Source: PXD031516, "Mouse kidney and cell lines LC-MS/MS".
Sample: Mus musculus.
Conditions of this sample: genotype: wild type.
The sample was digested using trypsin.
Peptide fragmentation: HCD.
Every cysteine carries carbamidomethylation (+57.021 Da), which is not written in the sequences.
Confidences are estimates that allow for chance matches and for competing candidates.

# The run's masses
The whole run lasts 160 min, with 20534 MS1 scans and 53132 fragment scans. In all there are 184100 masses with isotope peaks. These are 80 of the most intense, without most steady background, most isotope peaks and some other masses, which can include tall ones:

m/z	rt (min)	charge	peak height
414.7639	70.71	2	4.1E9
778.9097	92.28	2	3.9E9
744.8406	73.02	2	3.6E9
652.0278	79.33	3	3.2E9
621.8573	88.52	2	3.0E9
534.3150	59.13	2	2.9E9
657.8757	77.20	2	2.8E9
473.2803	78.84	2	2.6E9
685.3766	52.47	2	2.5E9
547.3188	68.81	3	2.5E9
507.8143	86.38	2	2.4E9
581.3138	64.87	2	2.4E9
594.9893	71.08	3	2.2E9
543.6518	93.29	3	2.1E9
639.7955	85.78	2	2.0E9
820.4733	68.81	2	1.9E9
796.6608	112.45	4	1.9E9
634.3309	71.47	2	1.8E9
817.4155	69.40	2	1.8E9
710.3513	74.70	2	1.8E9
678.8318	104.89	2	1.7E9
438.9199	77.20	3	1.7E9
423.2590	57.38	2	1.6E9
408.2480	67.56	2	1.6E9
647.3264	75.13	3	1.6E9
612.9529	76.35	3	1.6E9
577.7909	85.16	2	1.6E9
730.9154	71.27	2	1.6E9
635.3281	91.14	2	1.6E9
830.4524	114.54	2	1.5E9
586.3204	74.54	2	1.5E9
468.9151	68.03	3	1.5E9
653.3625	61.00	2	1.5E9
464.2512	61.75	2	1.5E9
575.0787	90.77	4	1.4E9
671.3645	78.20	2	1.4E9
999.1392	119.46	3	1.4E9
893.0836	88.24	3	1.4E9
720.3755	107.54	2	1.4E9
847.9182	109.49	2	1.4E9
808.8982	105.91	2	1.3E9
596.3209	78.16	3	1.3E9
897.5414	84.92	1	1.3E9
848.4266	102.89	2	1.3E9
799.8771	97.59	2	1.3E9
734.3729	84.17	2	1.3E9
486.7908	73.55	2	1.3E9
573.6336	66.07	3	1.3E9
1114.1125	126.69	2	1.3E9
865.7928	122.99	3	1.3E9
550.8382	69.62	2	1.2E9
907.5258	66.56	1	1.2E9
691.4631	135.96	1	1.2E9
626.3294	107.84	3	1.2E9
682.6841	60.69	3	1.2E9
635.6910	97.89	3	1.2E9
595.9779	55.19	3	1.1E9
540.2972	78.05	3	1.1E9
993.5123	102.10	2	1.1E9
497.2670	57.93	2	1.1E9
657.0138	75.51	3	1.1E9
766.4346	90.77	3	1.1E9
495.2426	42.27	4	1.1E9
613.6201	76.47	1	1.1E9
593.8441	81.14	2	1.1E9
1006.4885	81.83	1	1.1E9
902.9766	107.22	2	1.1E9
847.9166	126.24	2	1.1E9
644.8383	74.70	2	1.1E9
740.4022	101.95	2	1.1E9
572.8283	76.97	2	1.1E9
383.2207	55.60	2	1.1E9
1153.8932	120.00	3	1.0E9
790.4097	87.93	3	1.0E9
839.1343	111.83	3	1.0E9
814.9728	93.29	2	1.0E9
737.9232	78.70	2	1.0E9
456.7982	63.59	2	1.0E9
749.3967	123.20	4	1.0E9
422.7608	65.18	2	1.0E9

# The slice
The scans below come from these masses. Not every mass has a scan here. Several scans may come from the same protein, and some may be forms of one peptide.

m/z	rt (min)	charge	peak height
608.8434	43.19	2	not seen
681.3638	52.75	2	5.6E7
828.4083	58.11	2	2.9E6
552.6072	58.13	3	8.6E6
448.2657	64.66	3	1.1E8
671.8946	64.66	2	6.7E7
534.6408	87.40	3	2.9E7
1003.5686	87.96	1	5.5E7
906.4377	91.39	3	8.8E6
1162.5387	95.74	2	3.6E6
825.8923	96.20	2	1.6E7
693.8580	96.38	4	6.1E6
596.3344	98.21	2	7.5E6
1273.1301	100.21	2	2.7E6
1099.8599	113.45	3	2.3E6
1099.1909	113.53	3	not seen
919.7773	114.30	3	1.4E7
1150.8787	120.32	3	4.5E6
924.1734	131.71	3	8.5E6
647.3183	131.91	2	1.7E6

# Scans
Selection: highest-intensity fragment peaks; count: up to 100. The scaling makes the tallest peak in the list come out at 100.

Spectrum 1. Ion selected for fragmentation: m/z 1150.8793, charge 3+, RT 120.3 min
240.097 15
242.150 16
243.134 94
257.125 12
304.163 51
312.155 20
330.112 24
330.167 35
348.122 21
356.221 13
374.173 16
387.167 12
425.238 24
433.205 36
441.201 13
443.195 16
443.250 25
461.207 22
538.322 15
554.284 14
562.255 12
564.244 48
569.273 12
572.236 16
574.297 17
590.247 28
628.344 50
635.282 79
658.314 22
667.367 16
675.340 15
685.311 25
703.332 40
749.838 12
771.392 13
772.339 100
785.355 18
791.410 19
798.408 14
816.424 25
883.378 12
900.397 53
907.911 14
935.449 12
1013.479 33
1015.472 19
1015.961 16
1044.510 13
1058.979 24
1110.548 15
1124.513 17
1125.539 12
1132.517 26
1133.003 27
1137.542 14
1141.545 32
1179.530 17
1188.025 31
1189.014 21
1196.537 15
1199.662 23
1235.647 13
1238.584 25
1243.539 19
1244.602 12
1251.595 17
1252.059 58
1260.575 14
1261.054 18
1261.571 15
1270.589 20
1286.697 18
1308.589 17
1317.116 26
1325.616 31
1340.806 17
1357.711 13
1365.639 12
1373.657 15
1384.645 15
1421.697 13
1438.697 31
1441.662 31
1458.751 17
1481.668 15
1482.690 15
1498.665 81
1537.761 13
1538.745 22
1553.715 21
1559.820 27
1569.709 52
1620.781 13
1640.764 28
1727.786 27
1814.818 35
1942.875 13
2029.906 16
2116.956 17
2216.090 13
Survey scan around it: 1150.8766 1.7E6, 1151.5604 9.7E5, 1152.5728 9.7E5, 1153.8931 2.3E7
Interpretation: LEMSELLLQQFSSQSSAAGGNEQLQHAMEER via the M+2 peak (confidence 0.99)
Source protein: Golgin subfamily A member 2 (Golga2, Q921M4)
Peak assignments: y6 at 772.339, b2 at 243.134, y13 at 1498.665, y5 at 635.282, y23-NH3 2+ at 1252.059, y7 at 900.397, y14 at 1569.709, y2 at 304.163, y4 at 564.244, b6 at 703.332, y3 at 433.205, SEL internal at 330.167, y17 at 1814.818, y8 at 1013.479, y9 at 1141.545, y22-NH3 2+ at 1188.025, y12 at 1441.662, b5 at 590.247, y15 at 1640.764, y16 at 1727.786, y21 2+ at 1132.517, y24 2+ at 1317.116, b7 at 816.424, SELL internal at 443.250, b6-H2O at 685.311, y20 2+ at 1058.979, EMS-H2O internal at 330.112, b4 at 461.207, EMS internal at 348.122, SEL-H2O internal at 312.155, y10 at 1270.589, y19 2+ at 1015.472, y14 2+ at 785.355, y20 at 2116.956, y24-NH3 2+ at 1308.589, y9-NH3 at 1124.513, b3 at 374.173, b4-H2O at 443.195, y19 at 2029.906, LQ internal at 242.150, b5-H2O at 572.236, y11 at 1384.645, y25 2+ at 1373.657, y22 2+ at 1196.537, y13-NH3 at 1481.668, a6 at 675.340, b7-H2O at 798.408, y23 2+ at 1260.575, y17 2+ at 907.911, ELL internal at 356.221, y18 at 1942.875, y26-NH3 2+ at 1421.697, y13 2+ at 749.838, a5 at 562.255, QQ internal at 257.125, y7-NH3 at 883.378

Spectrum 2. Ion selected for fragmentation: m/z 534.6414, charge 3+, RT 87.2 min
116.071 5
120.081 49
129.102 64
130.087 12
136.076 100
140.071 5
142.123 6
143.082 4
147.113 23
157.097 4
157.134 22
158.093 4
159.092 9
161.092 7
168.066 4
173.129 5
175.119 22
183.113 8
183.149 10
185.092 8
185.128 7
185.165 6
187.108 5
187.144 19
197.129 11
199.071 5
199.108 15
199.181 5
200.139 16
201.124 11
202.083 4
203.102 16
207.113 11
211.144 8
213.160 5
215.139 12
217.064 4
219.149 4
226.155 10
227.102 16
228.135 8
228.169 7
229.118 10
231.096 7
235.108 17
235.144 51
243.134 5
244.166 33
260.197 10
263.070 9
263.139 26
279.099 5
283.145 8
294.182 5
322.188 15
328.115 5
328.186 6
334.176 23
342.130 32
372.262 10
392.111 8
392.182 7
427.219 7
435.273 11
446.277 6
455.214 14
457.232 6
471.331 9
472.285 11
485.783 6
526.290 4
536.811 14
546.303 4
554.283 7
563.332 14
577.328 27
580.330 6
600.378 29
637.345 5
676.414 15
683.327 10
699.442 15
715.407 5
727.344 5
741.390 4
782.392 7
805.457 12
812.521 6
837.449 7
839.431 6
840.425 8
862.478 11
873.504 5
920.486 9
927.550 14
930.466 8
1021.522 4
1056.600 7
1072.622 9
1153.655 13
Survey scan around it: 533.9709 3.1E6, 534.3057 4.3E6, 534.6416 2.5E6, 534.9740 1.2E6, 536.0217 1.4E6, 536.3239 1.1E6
Interpretation: IEVTSHYRDKLLK (confidence 0.99)
Source protein: Interferon induced protein with tetratricopeptide repeats 1B like 2 (Ifit1bl2, Q3U687)
Peak assignments: immonium Y at 136.076, y1-H2O at 129.102, y1 at 147.113, b6 2+ at 334.176, y3 2+ at 187.144, y8 2+ at 536.811, a2 at 215.139, y1-NH3 at 130.087, y2 at 260.197, y8 at 1072.622, y9 2+ at 580.330, b2 at 243.134
Looks chimeric with: VYALPEDLVEVKPK [z=3] - y2 at 244.166, b2 at 263.139, y3 at 372.262, y4 at 471.331, y6 at 699.442, y7 at 812.521, y8 at 927.550, y9 at 1056.600

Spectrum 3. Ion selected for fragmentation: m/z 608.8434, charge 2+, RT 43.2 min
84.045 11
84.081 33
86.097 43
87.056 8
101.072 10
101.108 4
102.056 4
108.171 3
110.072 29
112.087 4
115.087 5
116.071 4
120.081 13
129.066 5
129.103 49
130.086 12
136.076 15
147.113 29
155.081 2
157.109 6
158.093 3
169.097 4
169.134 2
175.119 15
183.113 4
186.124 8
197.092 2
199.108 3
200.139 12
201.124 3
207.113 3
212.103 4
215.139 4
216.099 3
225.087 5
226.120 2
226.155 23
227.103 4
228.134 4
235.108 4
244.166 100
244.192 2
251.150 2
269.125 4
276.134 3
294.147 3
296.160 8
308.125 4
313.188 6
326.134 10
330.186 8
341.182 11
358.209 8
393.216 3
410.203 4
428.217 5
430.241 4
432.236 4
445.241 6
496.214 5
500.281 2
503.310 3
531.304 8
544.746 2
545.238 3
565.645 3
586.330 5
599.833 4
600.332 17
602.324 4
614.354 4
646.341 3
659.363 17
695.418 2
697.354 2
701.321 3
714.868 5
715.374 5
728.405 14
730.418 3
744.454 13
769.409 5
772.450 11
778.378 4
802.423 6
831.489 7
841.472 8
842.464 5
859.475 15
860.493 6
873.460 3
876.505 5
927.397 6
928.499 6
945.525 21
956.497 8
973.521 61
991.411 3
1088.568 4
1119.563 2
Interpretation: RFQVQLSNPK (confidence 0.99)
Source protein: Integrin beta-4 (Itgb4, A2A863)
Peak assignments: y2 at 244.166, b8 at 973.521, y1-H2O at 129.103, immonium L/I at 86.097, immonium K-NH3 at 84.081, y1 at 147.113, y2-H2O at 226.155, a8 at 945.525, b5 at 659.363, prec-NH3 2+ at 600.332, b7 at 859.475, a6 at 744.454, immonium F at 120.081, QV-CO internal at 200.139, y1-NH3 at 130.086, b6 at 772.450, y3-NH3 at 341.182, immonium Q-NH3 at 84.045, immonium Q at 101.072, b4 at 531.304, b8-NH3 at 956.497, b5 2+ at 330.186, y3 at 358.209, b7-H2O at 841.472, immonium N at 87.056, a7 at 831.489, y4 at 445.241, y4-NH3 at 428.217, immonium K at 101.108, b3 at 432.236, prec-H2O 2+ at 599.833, QV internal at 228.134, b7 2+ at 430.241, LS-H2O internal at 183.113, immonium R-NH3 at 112.087, NP internal at 212.103, LS internal at 201.124, a4 at 503.310, FQ internal at 276.134

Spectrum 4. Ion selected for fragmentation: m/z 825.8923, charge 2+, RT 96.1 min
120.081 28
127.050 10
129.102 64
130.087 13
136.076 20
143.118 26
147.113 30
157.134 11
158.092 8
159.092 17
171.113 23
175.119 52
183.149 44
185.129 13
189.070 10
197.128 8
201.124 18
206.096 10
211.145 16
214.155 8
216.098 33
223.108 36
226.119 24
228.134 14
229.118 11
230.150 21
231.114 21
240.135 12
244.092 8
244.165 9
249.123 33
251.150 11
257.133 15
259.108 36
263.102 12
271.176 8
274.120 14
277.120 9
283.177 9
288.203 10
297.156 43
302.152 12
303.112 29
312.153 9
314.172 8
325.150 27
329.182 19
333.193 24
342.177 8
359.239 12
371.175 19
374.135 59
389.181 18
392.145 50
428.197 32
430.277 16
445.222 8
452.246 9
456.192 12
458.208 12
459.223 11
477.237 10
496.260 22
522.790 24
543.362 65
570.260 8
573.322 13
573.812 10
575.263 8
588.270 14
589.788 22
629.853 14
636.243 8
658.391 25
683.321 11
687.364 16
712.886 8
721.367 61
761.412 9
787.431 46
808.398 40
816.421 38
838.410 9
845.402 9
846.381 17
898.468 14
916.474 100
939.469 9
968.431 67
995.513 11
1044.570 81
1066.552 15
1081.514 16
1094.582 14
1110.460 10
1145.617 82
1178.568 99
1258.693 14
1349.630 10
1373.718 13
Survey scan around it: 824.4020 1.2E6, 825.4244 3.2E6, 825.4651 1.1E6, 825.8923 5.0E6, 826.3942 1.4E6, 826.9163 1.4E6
Interpretation: GLMGNPICSPQYWK (confidence 0.99)
Source protein: Prostaglandin G/H synthase 2 (Ptgs2, Q05769)
Peak assignments: y9 at 1178.568, y7 at 968.431, y1-H2O at 129.102, y5 at 721.367, y6 at 808.398, y1 at 147.113, MGN internal at 303.112, a2 at 143.118, y2 at 333.193, b2 at 171.113, y9 2+ at 589.788, y3 at 496.260, immonium Y at 136.076, PIC internal at 371.175, PQY internal at 389.181, immonium W at 159.092, y8 at 1081.514, y1-NH3 at 130.087, PICS internal at 458.208, b3 at 302.152, b5-NH3 at 456.192, PICSPQ internal at 683.321, y11 at 1349.630, PQYW internal at 575.263

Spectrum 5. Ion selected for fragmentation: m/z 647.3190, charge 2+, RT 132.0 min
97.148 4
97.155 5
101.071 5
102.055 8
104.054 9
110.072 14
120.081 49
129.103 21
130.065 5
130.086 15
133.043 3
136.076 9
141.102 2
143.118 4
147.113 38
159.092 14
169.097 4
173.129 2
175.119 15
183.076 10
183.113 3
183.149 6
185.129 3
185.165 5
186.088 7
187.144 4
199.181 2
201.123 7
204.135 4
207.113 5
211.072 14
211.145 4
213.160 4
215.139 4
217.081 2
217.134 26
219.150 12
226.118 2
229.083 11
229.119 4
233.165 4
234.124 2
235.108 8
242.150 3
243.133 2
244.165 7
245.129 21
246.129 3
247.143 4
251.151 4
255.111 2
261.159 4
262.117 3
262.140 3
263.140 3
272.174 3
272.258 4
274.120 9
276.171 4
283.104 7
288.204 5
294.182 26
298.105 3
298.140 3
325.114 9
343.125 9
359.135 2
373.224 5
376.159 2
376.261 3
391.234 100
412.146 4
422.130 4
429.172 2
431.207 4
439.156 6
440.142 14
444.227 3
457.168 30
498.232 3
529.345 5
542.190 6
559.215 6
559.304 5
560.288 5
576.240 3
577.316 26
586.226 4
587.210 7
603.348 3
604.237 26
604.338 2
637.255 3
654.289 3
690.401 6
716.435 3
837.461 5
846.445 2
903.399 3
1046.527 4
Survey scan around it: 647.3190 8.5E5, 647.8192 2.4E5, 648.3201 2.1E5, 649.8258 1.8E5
Interpretation: (fo)-EANNFLWPFK (confidence 0.80)
Source protein: Large ribosomal subunit protein uL30 (Rpl7, P14148), if the peptide is right
Peak assignments: y3 at 391.234, immonium F at 120.081, y1 at 147.113, b4 at 457.168, PF-CO internal at 217.134, b5 at 604.237, y2 at 294.182, y4 at 577.316, PF internal at 245.129, y1-H2O at 129.103, y1-NH3 at 130.086, b2-H2O at 211.072, b4-NH3 at 440.142, immonium W at 159.092, b2 at 229.083, b3 at 343.125, b3-H2O at 325.114, immonium E at 102.055, AN internal at 186.088, b5-NH3 at 587.210, y5 at 690.401, b4-H2O at 439.156, y3-H2O at 373.224, y4-NH3 at 560.288, y4-H2O at 559.304, y6 at 837.461, b5-H2O at 586.226, FL internal at 261.159, WPF internal at 431.207, FL-CO internal at 233.165, y2-H2O at 276.171, NF internal at 262.117, a5 at 576.240, b7 at 903.399, NF-CO internal at 234.124, a4 at 429.172

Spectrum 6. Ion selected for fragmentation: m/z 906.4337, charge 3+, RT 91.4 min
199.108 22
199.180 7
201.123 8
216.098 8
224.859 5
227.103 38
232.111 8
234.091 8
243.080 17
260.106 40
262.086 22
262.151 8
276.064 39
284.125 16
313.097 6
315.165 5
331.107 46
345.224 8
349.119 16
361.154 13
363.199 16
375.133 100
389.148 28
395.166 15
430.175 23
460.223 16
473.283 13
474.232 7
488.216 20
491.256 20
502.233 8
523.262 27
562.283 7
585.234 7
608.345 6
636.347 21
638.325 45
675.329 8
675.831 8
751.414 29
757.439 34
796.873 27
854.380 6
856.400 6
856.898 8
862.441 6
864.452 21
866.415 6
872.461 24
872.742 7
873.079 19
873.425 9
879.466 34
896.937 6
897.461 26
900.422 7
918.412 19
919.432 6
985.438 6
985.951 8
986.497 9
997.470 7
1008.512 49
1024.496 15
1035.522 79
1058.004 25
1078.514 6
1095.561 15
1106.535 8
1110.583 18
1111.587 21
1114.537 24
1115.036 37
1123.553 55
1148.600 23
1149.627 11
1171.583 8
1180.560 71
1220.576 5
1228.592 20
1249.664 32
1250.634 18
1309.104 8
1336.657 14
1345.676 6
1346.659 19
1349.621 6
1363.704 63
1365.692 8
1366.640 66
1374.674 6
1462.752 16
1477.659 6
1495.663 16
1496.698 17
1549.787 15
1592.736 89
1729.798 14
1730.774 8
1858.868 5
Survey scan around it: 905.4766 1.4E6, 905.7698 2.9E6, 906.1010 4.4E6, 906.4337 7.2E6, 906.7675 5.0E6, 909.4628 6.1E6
Interpretation: VCDILKQEHPEWGDEQLFQTSR via the M+2 peak (confidence 0.99)
Source protein: Prostaglandin G/H synthase 2 (Ptgs2, Q05769)
Peak assignments: b3 at 375.133, b13 at 1592.736, y10 at 1180.560, y11 at 1366.640, b9 at 1123.553, y8 at 1008.512, y5 at 638.325, b2 at 260.106, CD internal at 276.064, PE internal at 227.103, y18 2+ iso1 at 1115.036, y7 at 879.466, y6 at 751.414, CDI internal at 389.148, b13 2+ at 796.873, KQEH internal at 523.262, y17 2+ at 1058.004, y18 2+ at 1114.537, PE-CO internal at 199.108, y4 at 491.256, y20 2+ at 1228.592, b4 at 488.216, y21 3+ iso1 at 873.079, y12 at 1495.663, a4 at 460.223, y3 at 363.199, QEH internal at 395.166, a9 at 1095.561, y14 at 1729.798, b8 at 986.497, b11 2+ iso1 at 675.831, b9-NH3 at 1106.535, y2 at 262.151, b11 2+ at 675.329, CDIL internal at 502.233, y14-NH3 2+ at 856.898, a2 at 232.111, b9 2+ at 562.283, y21 3+ at 872.742, PEWGD internal at 585.234, y4-NH3 at 474.232, y7-NH3 at 862.441, y14-H2O 2+ at 856.400, y12-H2O at 1477.659, y11-NH3 at 1349.621, y16-NH3 2+ at 985.438

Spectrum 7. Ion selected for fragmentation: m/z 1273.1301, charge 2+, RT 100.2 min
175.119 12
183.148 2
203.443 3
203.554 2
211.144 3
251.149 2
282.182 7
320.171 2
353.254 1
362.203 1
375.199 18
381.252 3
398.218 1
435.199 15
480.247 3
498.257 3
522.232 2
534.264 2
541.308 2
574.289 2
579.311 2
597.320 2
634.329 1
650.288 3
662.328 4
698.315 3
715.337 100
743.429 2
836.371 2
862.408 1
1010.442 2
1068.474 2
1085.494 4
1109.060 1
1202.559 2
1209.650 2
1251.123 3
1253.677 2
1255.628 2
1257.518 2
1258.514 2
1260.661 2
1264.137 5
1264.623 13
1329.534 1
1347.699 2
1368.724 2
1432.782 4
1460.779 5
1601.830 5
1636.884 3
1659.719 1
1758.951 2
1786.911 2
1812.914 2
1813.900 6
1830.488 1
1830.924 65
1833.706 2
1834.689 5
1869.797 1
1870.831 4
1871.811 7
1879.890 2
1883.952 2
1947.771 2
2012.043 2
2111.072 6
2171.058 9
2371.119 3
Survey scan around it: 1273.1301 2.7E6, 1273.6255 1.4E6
Interpretation: RYDVGAPSSITISLPGTDPQDAER (confidence 0.90)
Source protein: Transmembrane protein 115 (Tmem115, Q9WUH1)
Peak assignments: y6 at 715.337, b18 at 1830.924, y3 at 375.199, b3 at 435.199, prec-NH3 2+ at 1264.623, y1 at 175.119, b21 at 2171.058, b18-NH3 at 1813.900, y21 at 2111.072, prec-H2O 2+ at 1264.137, b14 at 1460.779, b6 at 662.328, y10 at 1085.494, a14 at 1432.782, y6-NH3 at 698.315, LP internal at 211.144, b23 at 2371.119, y18 at 1883.952, b18-H2O at 1812.914, LP-CO internal at 183.148, y17 at 1786.911, y10-NH3 at 1068.474, b12 at 1260.661, b2 at 320.171, b13 at 1347.699, b4 at 534.264, a6 at 634.329
Looks chimeric with: SEPLAVLSCEEASCSSWGACGASK [z=2] - y4 at 362.203, b5 at 498.257, y5 at 522.232, y8 at 836.371, y10 at 1010.442

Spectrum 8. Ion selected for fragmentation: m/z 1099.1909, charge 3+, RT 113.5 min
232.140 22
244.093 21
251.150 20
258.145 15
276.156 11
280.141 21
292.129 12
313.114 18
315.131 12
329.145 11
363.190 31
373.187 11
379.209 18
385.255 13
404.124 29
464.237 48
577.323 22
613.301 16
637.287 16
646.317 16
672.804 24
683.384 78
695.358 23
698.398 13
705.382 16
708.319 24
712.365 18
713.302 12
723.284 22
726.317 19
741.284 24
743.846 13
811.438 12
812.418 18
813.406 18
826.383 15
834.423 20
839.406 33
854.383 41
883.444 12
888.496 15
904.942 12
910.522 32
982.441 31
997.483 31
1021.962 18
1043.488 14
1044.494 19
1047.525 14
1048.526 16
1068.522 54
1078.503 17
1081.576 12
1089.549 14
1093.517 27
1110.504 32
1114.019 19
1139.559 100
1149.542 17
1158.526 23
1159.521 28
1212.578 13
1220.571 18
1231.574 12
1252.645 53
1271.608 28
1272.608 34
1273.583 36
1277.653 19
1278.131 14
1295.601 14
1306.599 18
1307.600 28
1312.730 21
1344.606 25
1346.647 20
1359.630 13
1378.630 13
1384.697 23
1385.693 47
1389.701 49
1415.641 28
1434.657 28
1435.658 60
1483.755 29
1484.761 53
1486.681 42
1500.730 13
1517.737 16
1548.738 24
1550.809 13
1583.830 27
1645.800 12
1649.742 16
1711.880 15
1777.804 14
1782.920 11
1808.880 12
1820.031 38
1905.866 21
Interpretation: DQCLSHLQQYAAAYQQHLAAYEQLTSEK via the M+1 peak (confidence 0.99)
Source protein: Golgin subfamily A member 2 (Golga2, Q921M4)
Peak assignments: y10 at 1139.559, y9 at 1068.522, y11 at 1252.645, y12 at 1389.701, y4 at 464.237, b13 at 1486.681, b7 at 854.383, b10 at 1273.583, b9 at 1110.504, y3 at 363.190, b8 at 982.441, y8 at 997.483, b3 at 404.124, b12 at 1415.641, b11 at 1344.606, b12 2+ at 708.319, b11 2+ at 672.804, y12 2+ at 695.358, y5 at 577.323, b6-H2O at 723.284, b2 at 244.093, b16 at 1905.866, y7 at 834.423, HL internal at 251.150, b19 2+ at 1114.019, y22 2+ at 1277.653, HLQ internal at 379.209, b17 2+ at 1021.962, b20 2+ at 1149.542, b18 2+ at 1078.503, b14 at 1649.742, y6 at 705.382, b10 2+ at 637.287, y2-H2O at 258.145, b15 at 1777.804, b22 2+ at 1295.601, y21-NH3 2+ at 1212.578, b23 2+ at 1359.630, b13 2+ at 743.846, y13-NH3 at 1500.730, QY internal at 292.129, y14 at 1645.800, y15 at 1808.880, y15 2+ at 904.942, y2 at 276.156

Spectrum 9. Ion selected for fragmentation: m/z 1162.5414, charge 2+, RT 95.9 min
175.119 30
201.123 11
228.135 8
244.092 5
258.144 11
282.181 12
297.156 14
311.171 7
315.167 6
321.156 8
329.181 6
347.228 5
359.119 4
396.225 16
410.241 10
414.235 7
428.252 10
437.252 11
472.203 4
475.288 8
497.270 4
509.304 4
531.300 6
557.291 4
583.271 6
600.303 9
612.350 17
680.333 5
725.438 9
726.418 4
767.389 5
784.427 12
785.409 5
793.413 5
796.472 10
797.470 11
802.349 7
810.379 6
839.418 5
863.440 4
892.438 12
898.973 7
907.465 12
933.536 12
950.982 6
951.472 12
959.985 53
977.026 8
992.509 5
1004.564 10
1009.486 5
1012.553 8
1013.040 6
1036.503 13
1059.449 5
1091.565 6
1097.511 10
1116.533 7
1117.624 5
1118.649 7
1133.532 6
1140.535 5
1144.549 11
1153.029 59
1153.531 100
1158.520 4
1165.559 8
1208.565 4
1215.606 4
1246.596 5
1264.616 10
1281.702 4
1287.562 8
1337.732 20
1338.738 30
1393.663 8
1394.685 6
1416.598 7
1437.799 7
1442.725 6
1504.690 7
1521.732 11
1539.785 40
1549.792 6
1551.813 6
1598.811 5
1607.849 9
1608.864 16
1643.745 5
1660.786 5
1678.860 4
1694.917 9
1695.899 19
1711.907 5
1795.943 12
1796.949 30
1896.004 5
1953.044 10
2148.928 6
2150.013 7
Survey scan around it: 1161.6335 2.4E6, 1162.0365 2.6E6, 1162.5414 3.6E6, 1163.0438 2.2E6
Interpretation: ECDQLRQEVEENLNEVYR via the M+1 peak (confidence 0.99)
Source protein: Integrin beta-4 (Itgb4, A2A863)
Peak assignments: prec-NH3 2+ at 1153.531, prec-H2O 2+ at 1153.029, y15 2+ at 959.985, y1 at 175.119, y8 at 1036.503, y7 at 907.465, y15-NH3 2+ at 951.472, y3 at 437.252, y12 at 1521.732, y17 2+ at 1097.511, y10 at 1264.616, y11 at 1393.663, b10 at 1287.562, y2-NH3 at 321.156, y9 at 1165.559, NL internal at 228.135, y12-NH3 at 1504.690, b11 at 1416.598, b6 at 802.349, y15-H2O 2+ at 950.982, b17 at 2148.928, y9 2+ at 583.271, b8 at 1059.449, y10-H2O at 1246.596, DQ internal at 244.092, y13-NH3 at 1660.786, y6 at 793.413, b13 at 1643.745, y5 at 680.333, y13 2+ at 839.418, VEEN internal at 472.203, b9 at 1158.520

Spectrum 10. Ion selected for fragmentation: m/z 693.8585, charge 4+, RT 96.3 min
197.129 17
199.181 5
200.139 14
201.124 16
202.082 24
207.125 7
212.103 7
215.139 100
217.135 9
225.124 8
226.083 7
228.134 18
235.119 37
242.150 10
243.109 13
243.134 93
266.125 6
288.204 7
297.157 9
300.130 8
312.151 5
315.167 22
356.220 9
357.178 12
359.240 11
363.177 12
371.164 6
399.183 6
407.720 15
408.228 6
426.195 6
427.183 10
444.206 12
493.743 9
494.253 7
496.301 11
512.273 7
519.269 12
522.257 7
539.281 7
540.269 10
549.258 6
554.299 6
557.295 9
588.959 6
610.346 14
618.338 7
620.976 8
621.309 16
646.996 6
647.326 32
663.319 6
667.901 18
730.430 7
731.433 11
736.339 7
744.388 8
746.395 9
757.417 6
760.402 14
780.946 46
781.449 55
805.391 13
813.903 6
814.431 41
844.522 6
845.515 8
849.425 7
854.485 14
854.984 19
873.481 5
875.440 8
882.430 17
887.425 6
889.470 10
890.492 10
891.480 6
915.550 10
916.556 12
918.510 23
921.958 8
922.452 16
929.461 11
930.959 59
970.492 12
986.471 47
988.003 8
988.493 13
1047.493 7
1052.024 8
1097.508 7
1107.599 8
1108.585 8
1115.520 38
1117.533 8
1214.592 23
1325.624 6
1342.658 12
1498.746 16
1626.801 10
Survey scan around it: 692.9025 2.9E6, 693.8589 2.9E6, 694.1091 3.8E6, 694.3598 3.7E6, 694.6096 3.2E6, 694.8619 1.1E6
Interpretation: LELSNLEIPHQGVQVEGDGFNHAIR (confidence 0.99)
Source protein: Mediator of RNA polymerase II transcription subunit 14 (Med14, A2ABV5)
Peak assignments: a2 at 215.139, b2 at 243.134, y17 2+ at 930.959, y9 at 986.471, y7 at 814.431, y10 at 1115.520, PH internal at 235.119, PHQGVQ internal at 647.326, SN internal at 202.082, y11 at 1214.592, LSN internal at 315.167, NL internal at 228.134, y16 2+ at 882.430, LS internal at 201.124, y14 at 1498.746, y17 3+ iso1 at 621.309, y17-NH3 2+ at 922.452, y7 2+ at 407.720, NL-CO internal at 200.139, y5 at 610.346, b22 3+ at 805.391, ELSN internal at 444.206, NLE internal at 357.178, PHQGV internal at 519.269, y12 at 1342.658, PHQ internal at 363.177, y4 at 496.301, y3 at 359.240, y8 at 929.461, y15 at 1626.801, b5-NH3 at 540.269, y5-NH3 2+ at 297.157, b5 at 557.295, y9 2+ at 493.743, b3 at 356.220, y19 2+ at 1052.024, y17 3+ at 620.976, b2-H2O at 225.124, y20 2+ at 1108.585, y17-H2O 2+ at 921.958, PH-CO internal at 207.125, y10-H2O at 1097.508, b5-H2O at 539.281, y2 at 288.204, y12-NH3 2+ at 663.319, HQ internal at 266.125, y15 2+ at 813.903, y10-H2O 2+ at 549.258, y12-NH3 at 1325.624, y6 at 757.417

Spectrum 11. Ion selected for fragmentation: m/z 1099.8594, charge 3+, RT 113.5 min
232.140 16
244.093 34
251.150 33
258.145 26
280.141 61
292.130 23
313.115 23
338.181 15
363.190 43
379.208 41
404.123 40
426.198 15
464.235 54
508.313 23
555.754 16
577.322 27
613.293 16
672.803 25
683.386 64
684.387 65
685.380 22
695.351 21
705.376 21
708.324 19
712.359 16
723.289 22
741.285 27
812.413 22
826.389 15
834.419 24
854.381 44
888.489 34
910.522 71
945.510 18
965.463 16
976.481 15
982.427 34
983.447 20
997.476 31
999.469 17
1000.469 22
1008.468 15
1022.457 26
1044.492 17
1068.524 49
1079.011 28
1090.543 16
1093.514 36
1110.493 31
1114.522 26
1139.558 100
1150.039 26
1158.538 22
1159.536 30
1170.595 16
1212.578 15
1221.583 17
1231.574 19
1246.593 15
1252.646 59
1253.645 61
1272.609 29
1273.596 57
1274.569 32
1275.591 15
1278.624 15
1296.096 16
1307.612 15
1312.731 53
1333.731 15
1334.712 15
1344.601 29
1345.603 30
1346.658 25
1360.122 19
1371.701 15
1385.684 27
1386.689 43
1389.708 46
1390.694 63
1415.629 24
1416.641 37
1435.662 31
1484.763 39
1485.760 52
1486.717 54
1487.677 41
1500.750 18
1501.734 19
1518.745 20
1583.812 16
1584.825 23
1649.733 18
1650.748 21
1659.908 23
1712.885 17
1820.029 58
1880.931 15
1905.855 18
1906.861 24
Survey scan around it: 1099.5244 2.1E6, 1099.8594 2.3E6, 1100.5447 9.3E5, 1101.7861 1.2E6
Interpretation: DQCLSHLQQYAAAYQQ(deam)HLAAYEQLTSEK via the M+2 peak (confidence 0.75) / DQCLSHLQQYAAAYQ(deam)QHLAAYEQLTSEK via the M+2 peak (confidence 0.15)
Source protein: Golgin subfamily A member 2 (Golga2, Q921M4)
Peak assignments (top candidate): y10 at 1139.558, y11 iso1 at 1253.645, y11 at 1252.646, y4 at 464.235, y9 at 1068.524, y12 at 1389.708, b7 at 854.381, y3 at 363.190, HLQ internal at 379.208, b3 at 404.123, b24 2+ at 1416.641, y19 2+ at 1093.514, b2 at 244.093, b8 at 982.427, HL internal at 251.150, y8 at 997.476, b9 at 1110.493, b11 iso1 at 1345.603, b11 at 1344.601, b18 2+ at 1079.011, b6 at 741.285, y5 at 577.322, y2-H2O at 258.145, b17 2+ at 1022.457, b19 2+ at 1114.522, b20 2+ at 1150.039, b11 2+ at 672.803, y23 2+ at 1346.658, b12 at 1415.629, y7 at 834.419, b16 at 1906.861, QY internal at 292.130, b6-H2O at 723.289, y6 at 705.376, y12 2+ at 695.351, b14 iso1 at 1650.748, y13 at 1518.745, b12 2+ at 708.324, y13-NH3 at 1501.734, b21 2+ at 1231.574, b23 2+ at 1360.122, y13-H2O at 1500.750, b14 at 1649.733, y21 2+ at 1221.583, b9 2+ at 555.754, b22 2+ at 1296.096, y21-H2O 2+ at 1212.578, a7 at 826.389, LSH internal at 338.181, y12-H2O at 1371.701, y17 2+ at 976.481, y16 at 1880.931

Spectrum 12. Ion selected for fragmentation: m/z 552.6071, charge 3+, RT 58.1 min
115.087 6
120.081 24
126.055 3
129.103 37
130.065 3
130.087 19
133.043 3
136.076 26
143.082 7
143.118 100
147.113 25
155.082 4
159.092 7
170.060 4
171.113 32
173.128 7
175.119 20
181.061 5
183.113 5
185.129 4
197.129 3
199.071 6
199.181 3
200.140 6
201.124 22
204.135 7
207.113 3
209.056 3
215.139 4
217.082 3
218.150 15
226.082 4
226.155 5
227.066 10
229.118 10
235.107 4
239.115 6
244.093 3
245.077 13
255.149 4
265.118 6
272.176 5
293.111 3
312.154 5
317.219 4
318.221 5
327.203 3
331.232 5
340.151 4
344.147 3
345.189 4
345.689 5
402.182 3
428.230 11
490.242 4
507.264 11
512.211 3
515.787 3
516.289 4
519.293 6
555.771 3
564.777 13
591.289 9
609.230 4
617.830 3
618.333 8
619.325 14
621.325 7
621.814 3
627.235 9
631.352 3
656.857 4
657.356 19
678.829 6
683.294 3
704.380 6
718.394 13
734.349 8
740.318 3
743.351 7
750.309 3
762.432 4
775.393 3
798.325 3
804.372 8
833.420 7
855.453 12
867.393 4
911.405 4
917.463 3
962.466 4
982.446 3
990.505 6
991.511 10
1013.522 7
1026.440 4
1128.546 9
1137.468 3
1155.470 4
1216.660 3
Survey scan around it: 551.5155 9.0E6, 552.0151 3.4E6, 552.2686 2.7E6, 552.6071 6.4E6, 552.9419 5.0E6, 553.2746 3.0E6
Interpretation: AVEDIDGTHVCQLAK (confidence 0.99)
Source protein: Integrin beta-4 (Itgb4, A2A863)
Peak assignments: a2 at 143.118, y1-H2O at 129.103, b2 at 171.113, y1 at 147.113, y2-NH3 at 201.124, y1-NH3 at 130.087, y2 at 218.150, y5 at 619.325, y6 at 718.394, y10 2+ at 564.777, ED internal at 245.077, y7 at 855.453, y9 2+ at 507.264, y7 2+ at 428.230, VE internal at 229.118, ED-H2O internal at 227.066, y10 at 1128.546, y13-H2O 2+ at 734.349, y11 2+ at 621.325, y9 at 1013.522, y13 2+ at 743.351, y12 2+ at 678.829, TH internal at 239.115, y2-H2O at 200.140, y3 at 331.232, LA internal at 185.129, ED-CO internal at 217.082, y10-H2O 2+ at 555.771, VED internal at 344.147, CQL internal at 402.182, immonium C(cam) at 133.043

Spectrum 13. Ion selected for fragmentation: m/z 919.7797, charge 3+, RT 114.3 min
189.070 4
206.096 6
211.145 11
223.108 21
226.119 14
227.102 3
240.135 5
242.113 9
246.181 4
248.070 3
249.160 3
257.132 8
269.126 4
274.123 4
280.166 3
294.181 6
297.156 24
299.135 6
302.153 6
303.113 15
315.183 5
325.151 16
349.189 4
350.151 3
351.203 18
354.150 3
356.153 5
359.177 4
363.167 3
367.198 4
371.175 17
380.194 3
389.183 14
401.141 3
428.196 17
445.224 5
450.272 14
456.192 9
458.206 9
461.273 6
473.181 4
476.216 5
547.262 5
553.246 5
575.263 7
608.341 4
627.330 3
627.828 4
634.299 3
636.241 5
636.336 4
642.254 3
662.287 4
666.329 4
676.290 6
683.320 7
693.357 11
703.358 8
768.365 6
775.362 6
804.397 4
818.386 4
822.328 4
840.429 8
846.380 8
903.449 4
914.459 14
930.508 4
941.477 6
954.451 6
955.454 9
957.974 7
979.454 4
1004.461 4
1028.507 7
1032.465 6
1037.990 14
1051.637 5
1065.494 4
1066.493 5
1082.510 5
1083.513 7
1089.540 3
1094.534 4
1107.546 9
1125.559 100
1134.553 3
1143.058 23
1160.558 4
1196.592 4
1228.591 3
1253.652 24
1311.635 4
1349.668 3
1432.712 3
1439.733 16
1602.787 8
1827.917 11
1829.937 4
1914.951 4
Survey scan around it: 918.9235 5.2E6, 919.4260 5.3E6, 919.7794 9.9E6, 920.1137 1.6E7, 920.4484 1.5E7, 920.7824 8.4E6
Compared with scan 4, this peptide measures about 1106.55 Da heavier. Shared peaks include scan 4's b3. Shifted by that mass: that scan's y1 to 1253.652 (y12 here), y2 to 1439.733 (y13 here), y3 to 1602.787 (y14 here), y5 to 1827.917 (y16 here), y6 to 1914.951 (y17 here).
Interpretation: GLMGNPICSPQYWKPSTFGGEVGFK (confidence 0.99)
Source protein: Prostaglandin G/H synthase 2 (Ptgs2, Q05769)
Peak assignments: y11 at 1125.559, y12 at 1253.652, y20 2+ at 1143.058, y3 at 351.203, PIC internal at 371.175, y13 at 1439.733, MGN internal at 303.113, y4 at 450.272, PQ internal at 226.119, PQY internal at 389.183, y16 2+ at 914.459, y18 2+ at 1037.990, y7 at 693.357, y16 at 1827.917, PI internal at 211.145, PICS internal at 458.206, y11-H2O at 1107.546, b5-NH3 at 456.192, y14 at 1602.787, PQYWK internal at 703.358, y8 at 840.429, y10 at 1028.507, PQYW internal at 575.263, y17 2+ at 957.974, PICSPQ internal at 683.320, y9 at 941.477, b3 at 302.153, y2 at 294.181, SPQY internal at 476.216, b6-NH3 at 553.246, WK internal at 315.183, y19 2+ at 1094.534, MG internal at 189.070, b7-NH3 at 666.329, y6 at 636.336, b4 at 359.177, IC internal at 274.123, GNP internal at 269.126, y17 at 1914.951, CSPQ internal at 473.181, y12 2+ iso1 at 627.828, YW internal at 350.151, y12 2+ at 627.330, CS internal at 248.070, y22 2+ at 1228.591, y20-NH3 2+ at 1134.553, TFGG internal at 363.167

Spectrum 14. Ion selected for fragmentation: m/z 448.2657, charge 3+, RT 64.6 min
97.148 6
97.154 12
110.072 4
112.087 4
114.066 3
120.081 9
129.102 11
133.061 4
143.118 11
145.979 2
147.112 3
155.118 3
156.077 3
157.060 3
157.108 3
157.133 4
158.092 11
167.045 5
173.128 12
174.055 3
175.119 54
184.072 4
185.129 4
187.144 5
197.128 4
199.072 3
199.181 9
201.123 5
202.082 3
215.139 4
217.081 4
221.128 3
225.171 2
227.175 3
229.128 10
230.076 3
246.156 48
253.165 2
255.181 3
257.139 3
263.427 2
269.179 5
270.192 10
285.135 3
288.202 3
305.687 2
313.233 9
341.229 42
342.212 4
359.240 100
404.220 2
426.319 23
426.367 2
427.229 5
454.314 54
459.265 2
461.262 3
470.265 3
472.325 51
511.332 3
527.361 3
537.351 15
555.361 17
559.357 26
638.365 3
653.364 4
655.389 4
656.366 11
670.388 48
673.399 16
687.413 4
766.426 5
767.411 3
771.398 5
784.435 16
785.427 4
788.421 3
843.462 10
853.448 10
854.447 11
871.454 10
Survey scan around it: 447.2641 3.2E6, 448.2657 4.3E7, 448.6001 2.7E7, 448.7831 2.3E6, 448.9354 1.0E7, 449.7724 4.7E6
Interpretation: RIALTDNSLIAR (confidence 0.99)
Source protein: Large ribosomal subunit protein uL30 (Rpl7, P14148)
Peak assignments: y3 at 359.240, b4 at 454.314, y1 at 175.119, y4 at 472.325, b6 at 670.388, y2 at 246.156, b3 at 341.229, y5 at 559.357, a4 at 426.319, b5 at 555.361, b7 at 784.435, y6 at 673.399, b5-H2O at 537.351, SL-CO internal at 173.128, y6-NH3 at 656.366, y1-NH3 at 158.092, b8-H2O iso1 at 854.447, b8-H2O at 853.448, y2-NH3 at 229.128, b2 at 270.192, LI-CO internal at 199.181, a3 at 313.233, b5-H2O 2+ at 269.179, b8-H2O 2+ at 427.229, LT-CO internal at 187.144, b7-H2O at 766.426, SL internal at 201.123, y7-NH3 at 771.398, LT internal at 215.139, TD internal at 217.081, IA internal at 185.129, b6-NH3 at 653.364, y6-H2O at 655.389, IA-CO internal at 157.133, immonium R-NH3 at 112.087, LT-H2O internal at 197.128, y3-NH3 at 342.212, NS-H2O internal at 184.072, DN internal at 230.076, y7 at 788.421, LI internal at 227.175, b7-NH3 at 767.411, y1-H2O at 157.108, NS internal at 202.082, TD-H2O internal at 199.072, b2-NH3 at 253.165

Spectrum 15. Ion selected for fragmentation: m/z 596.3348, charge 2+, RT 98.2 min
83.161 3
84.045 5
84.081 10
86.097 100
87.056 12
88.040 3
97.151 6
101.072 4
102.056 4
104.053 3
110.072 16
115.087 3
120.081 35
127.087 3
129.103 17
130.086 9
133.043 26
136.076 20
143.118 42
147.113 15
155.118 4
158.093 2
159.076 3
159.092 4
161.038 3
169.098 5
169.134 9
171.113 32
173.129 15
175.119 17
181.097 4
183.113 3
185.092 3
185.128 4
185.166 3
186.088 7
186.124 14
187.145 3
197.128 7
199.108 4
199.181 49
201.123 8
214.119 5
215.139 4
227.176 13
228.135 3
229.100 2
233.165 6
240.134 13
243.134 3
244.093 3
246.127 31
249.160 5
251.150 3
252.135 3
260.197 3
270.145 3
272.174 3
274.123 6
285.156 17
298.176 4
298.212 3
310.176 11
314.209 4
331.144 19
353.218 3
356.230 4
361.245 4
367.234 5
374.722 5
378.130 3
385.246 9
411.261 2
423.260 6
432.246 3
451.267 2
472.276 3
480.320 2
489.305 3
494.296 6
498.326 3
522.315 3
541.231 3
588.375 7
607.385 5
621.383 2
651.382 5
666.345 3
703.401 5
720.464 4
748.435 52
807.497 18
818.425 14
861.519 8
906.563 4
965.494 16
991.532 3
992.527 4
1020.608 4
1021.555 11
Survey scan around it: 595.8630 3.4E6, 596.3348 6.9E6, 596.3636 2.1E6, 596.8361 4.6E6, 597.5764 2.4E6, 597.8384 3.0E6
Interpretation: AVCLPSILYR (confidence 0.99)
Source protein: Endoribonuclease Dicer (Dicer1, Q8R418)
Peak assignments: immonium L/I at 86.097, y6 at 748.435, a2 at 143.118, b2 at 171.113, immonium C(cam) at 133.043, immonium Y at 136.076, b3 at 331.144, y1 at 175.119, y8 at 1021.555, y7 at 861.519, y6 2+ at 374.722, y5 at 651.382, SIL internal at 314.209, LPS internal at 298.176, LPSI internal at 411.261, y1-NH3 at 158.093, y3 at 451.267
Looks chimeric with: VANVSLLALYK [z=2] - y1 at 147.113, b3 at 285.156, y2 at 310.176, y3 at 423.260, y4 at 494.296, y5 at 607.385, y6 at 720.464, y7 at 807.497, y8 at 906.563, y9 at 1020.608

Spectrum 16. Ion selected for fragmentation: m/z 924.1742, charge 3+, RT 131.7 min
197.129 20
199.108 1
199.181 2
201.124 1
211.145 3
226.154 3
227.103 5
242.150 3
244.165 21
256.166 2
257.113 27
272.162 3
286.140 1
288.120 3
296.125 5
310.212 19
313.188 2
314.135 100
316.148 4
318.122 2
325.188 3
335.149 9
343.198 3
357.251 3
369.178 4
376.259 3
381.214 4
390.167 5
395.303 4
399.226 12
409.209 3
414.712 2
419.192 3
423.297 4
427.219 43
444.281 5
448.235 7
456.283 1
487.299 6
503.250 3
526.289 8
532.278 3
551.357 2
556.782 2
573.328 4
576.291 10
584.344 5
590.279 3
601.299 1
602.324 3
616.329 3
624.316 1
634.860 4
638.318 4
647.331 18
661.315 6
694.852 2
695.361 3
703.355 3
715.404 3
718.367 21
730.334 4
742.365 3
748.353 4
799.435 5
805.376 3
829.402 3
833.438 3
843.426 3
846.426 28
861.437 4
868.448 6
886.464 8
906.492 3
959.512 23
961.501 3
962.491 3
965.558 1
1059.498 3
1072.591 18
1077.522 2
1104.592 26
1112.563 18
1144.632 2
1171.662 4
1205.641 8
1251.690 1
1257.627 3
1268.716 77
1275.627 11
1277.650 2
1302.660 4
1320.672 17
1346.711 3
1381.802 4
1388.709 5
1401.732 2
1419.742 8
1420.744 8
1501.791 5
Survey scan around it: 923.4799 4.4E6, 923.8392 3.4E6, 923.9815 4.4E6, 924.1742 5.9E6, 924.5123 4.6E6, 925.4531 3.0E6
Interpretation: no peptide assigned

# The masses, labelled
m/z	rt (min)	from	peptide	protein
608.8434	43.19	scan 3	RFQVQLSNPK	Itgb4
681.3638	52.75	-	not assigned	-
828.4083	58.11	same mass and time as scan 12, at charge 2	AVEDIDGTHVCQLAK	Itgb4
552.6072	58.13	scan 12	AVEDIDGTHVCQLAK	Itgb4
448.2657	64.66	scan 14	RIALTDNSLIAR	Rpl7
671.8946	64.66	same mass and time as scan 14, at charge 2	RIALTDNSLIAR	Rpl7
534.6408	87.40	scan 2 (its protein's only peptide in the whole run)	IEVTSHYRDKLLK	Ifit1bl2 (rests on one peptide)
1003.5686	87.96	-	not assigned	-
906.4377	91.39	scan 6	VCDILKQEHPEWGDEQLFQTSR via the M+2 peak	Ptgs2
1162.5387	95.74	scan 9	ECDQLRQEVEENLNEVYR via the M+1 peak	Itgb4
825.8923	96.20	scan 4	GLMGNPICSPQYWK	Ptgs2
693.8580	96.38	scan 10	LELSNLEIPHQGVQVEGDGFNHAIR	Med14
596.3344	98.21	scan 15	AVCLPSILYR	Dicer1
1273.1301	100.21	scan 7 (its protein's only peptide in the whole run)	RYDVGAPSSITISLPGTDPQDAER	Tmem115 (rests on one peptide)
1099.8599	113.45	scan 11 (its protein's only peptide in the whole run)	DQCLSHLQQYAAAYQQ(deam)HLAAYEQLTSEK via the M+2 peak (uncertain)	Golga2 (rests on one peptide)
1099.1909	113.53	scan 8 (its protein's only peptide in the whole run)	DQCLSHLQQYAAAYQQHLAAYEQLTSEK via the M+1 peak	Golga2 (rests on one peptide)
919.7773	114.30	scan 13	GLMGNPICSPQYWKPSTFGGEVGFK	Ptgs2
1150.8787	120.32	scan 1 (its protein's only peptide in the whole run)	LEMSELLLQQFSSQSSAAGGNEQLQHAMEER via the M+2 peak	Golga2 (rests on one peptide)
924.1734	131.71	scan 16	not assigned	-
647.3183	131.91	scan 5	(fo)-EANNFLWPFK (uncertain)	Rpl7, if the peptide is right

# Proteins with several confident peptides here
- Scans 1, 8 and 11: 2 peptides of Golgin subfamily A member 2 (Golga2, Q921M4). These scans cover residues 342-372 and 613-640 of its 999 residues.
- Scans 3, 9 and 12: 3 peptides of Integrin beta-4 (Itgb4, A2A863). These scans cover residues 415-429, 841-858 and 1080-1089 of its 1818 residues.
- Scans 4, 6 and 13: 3 peptides of Prostaglandin G/H synthase 2 (Ptgs2, Q05769). These scans cover residues 298-319 and 519-543 of its 604 residues.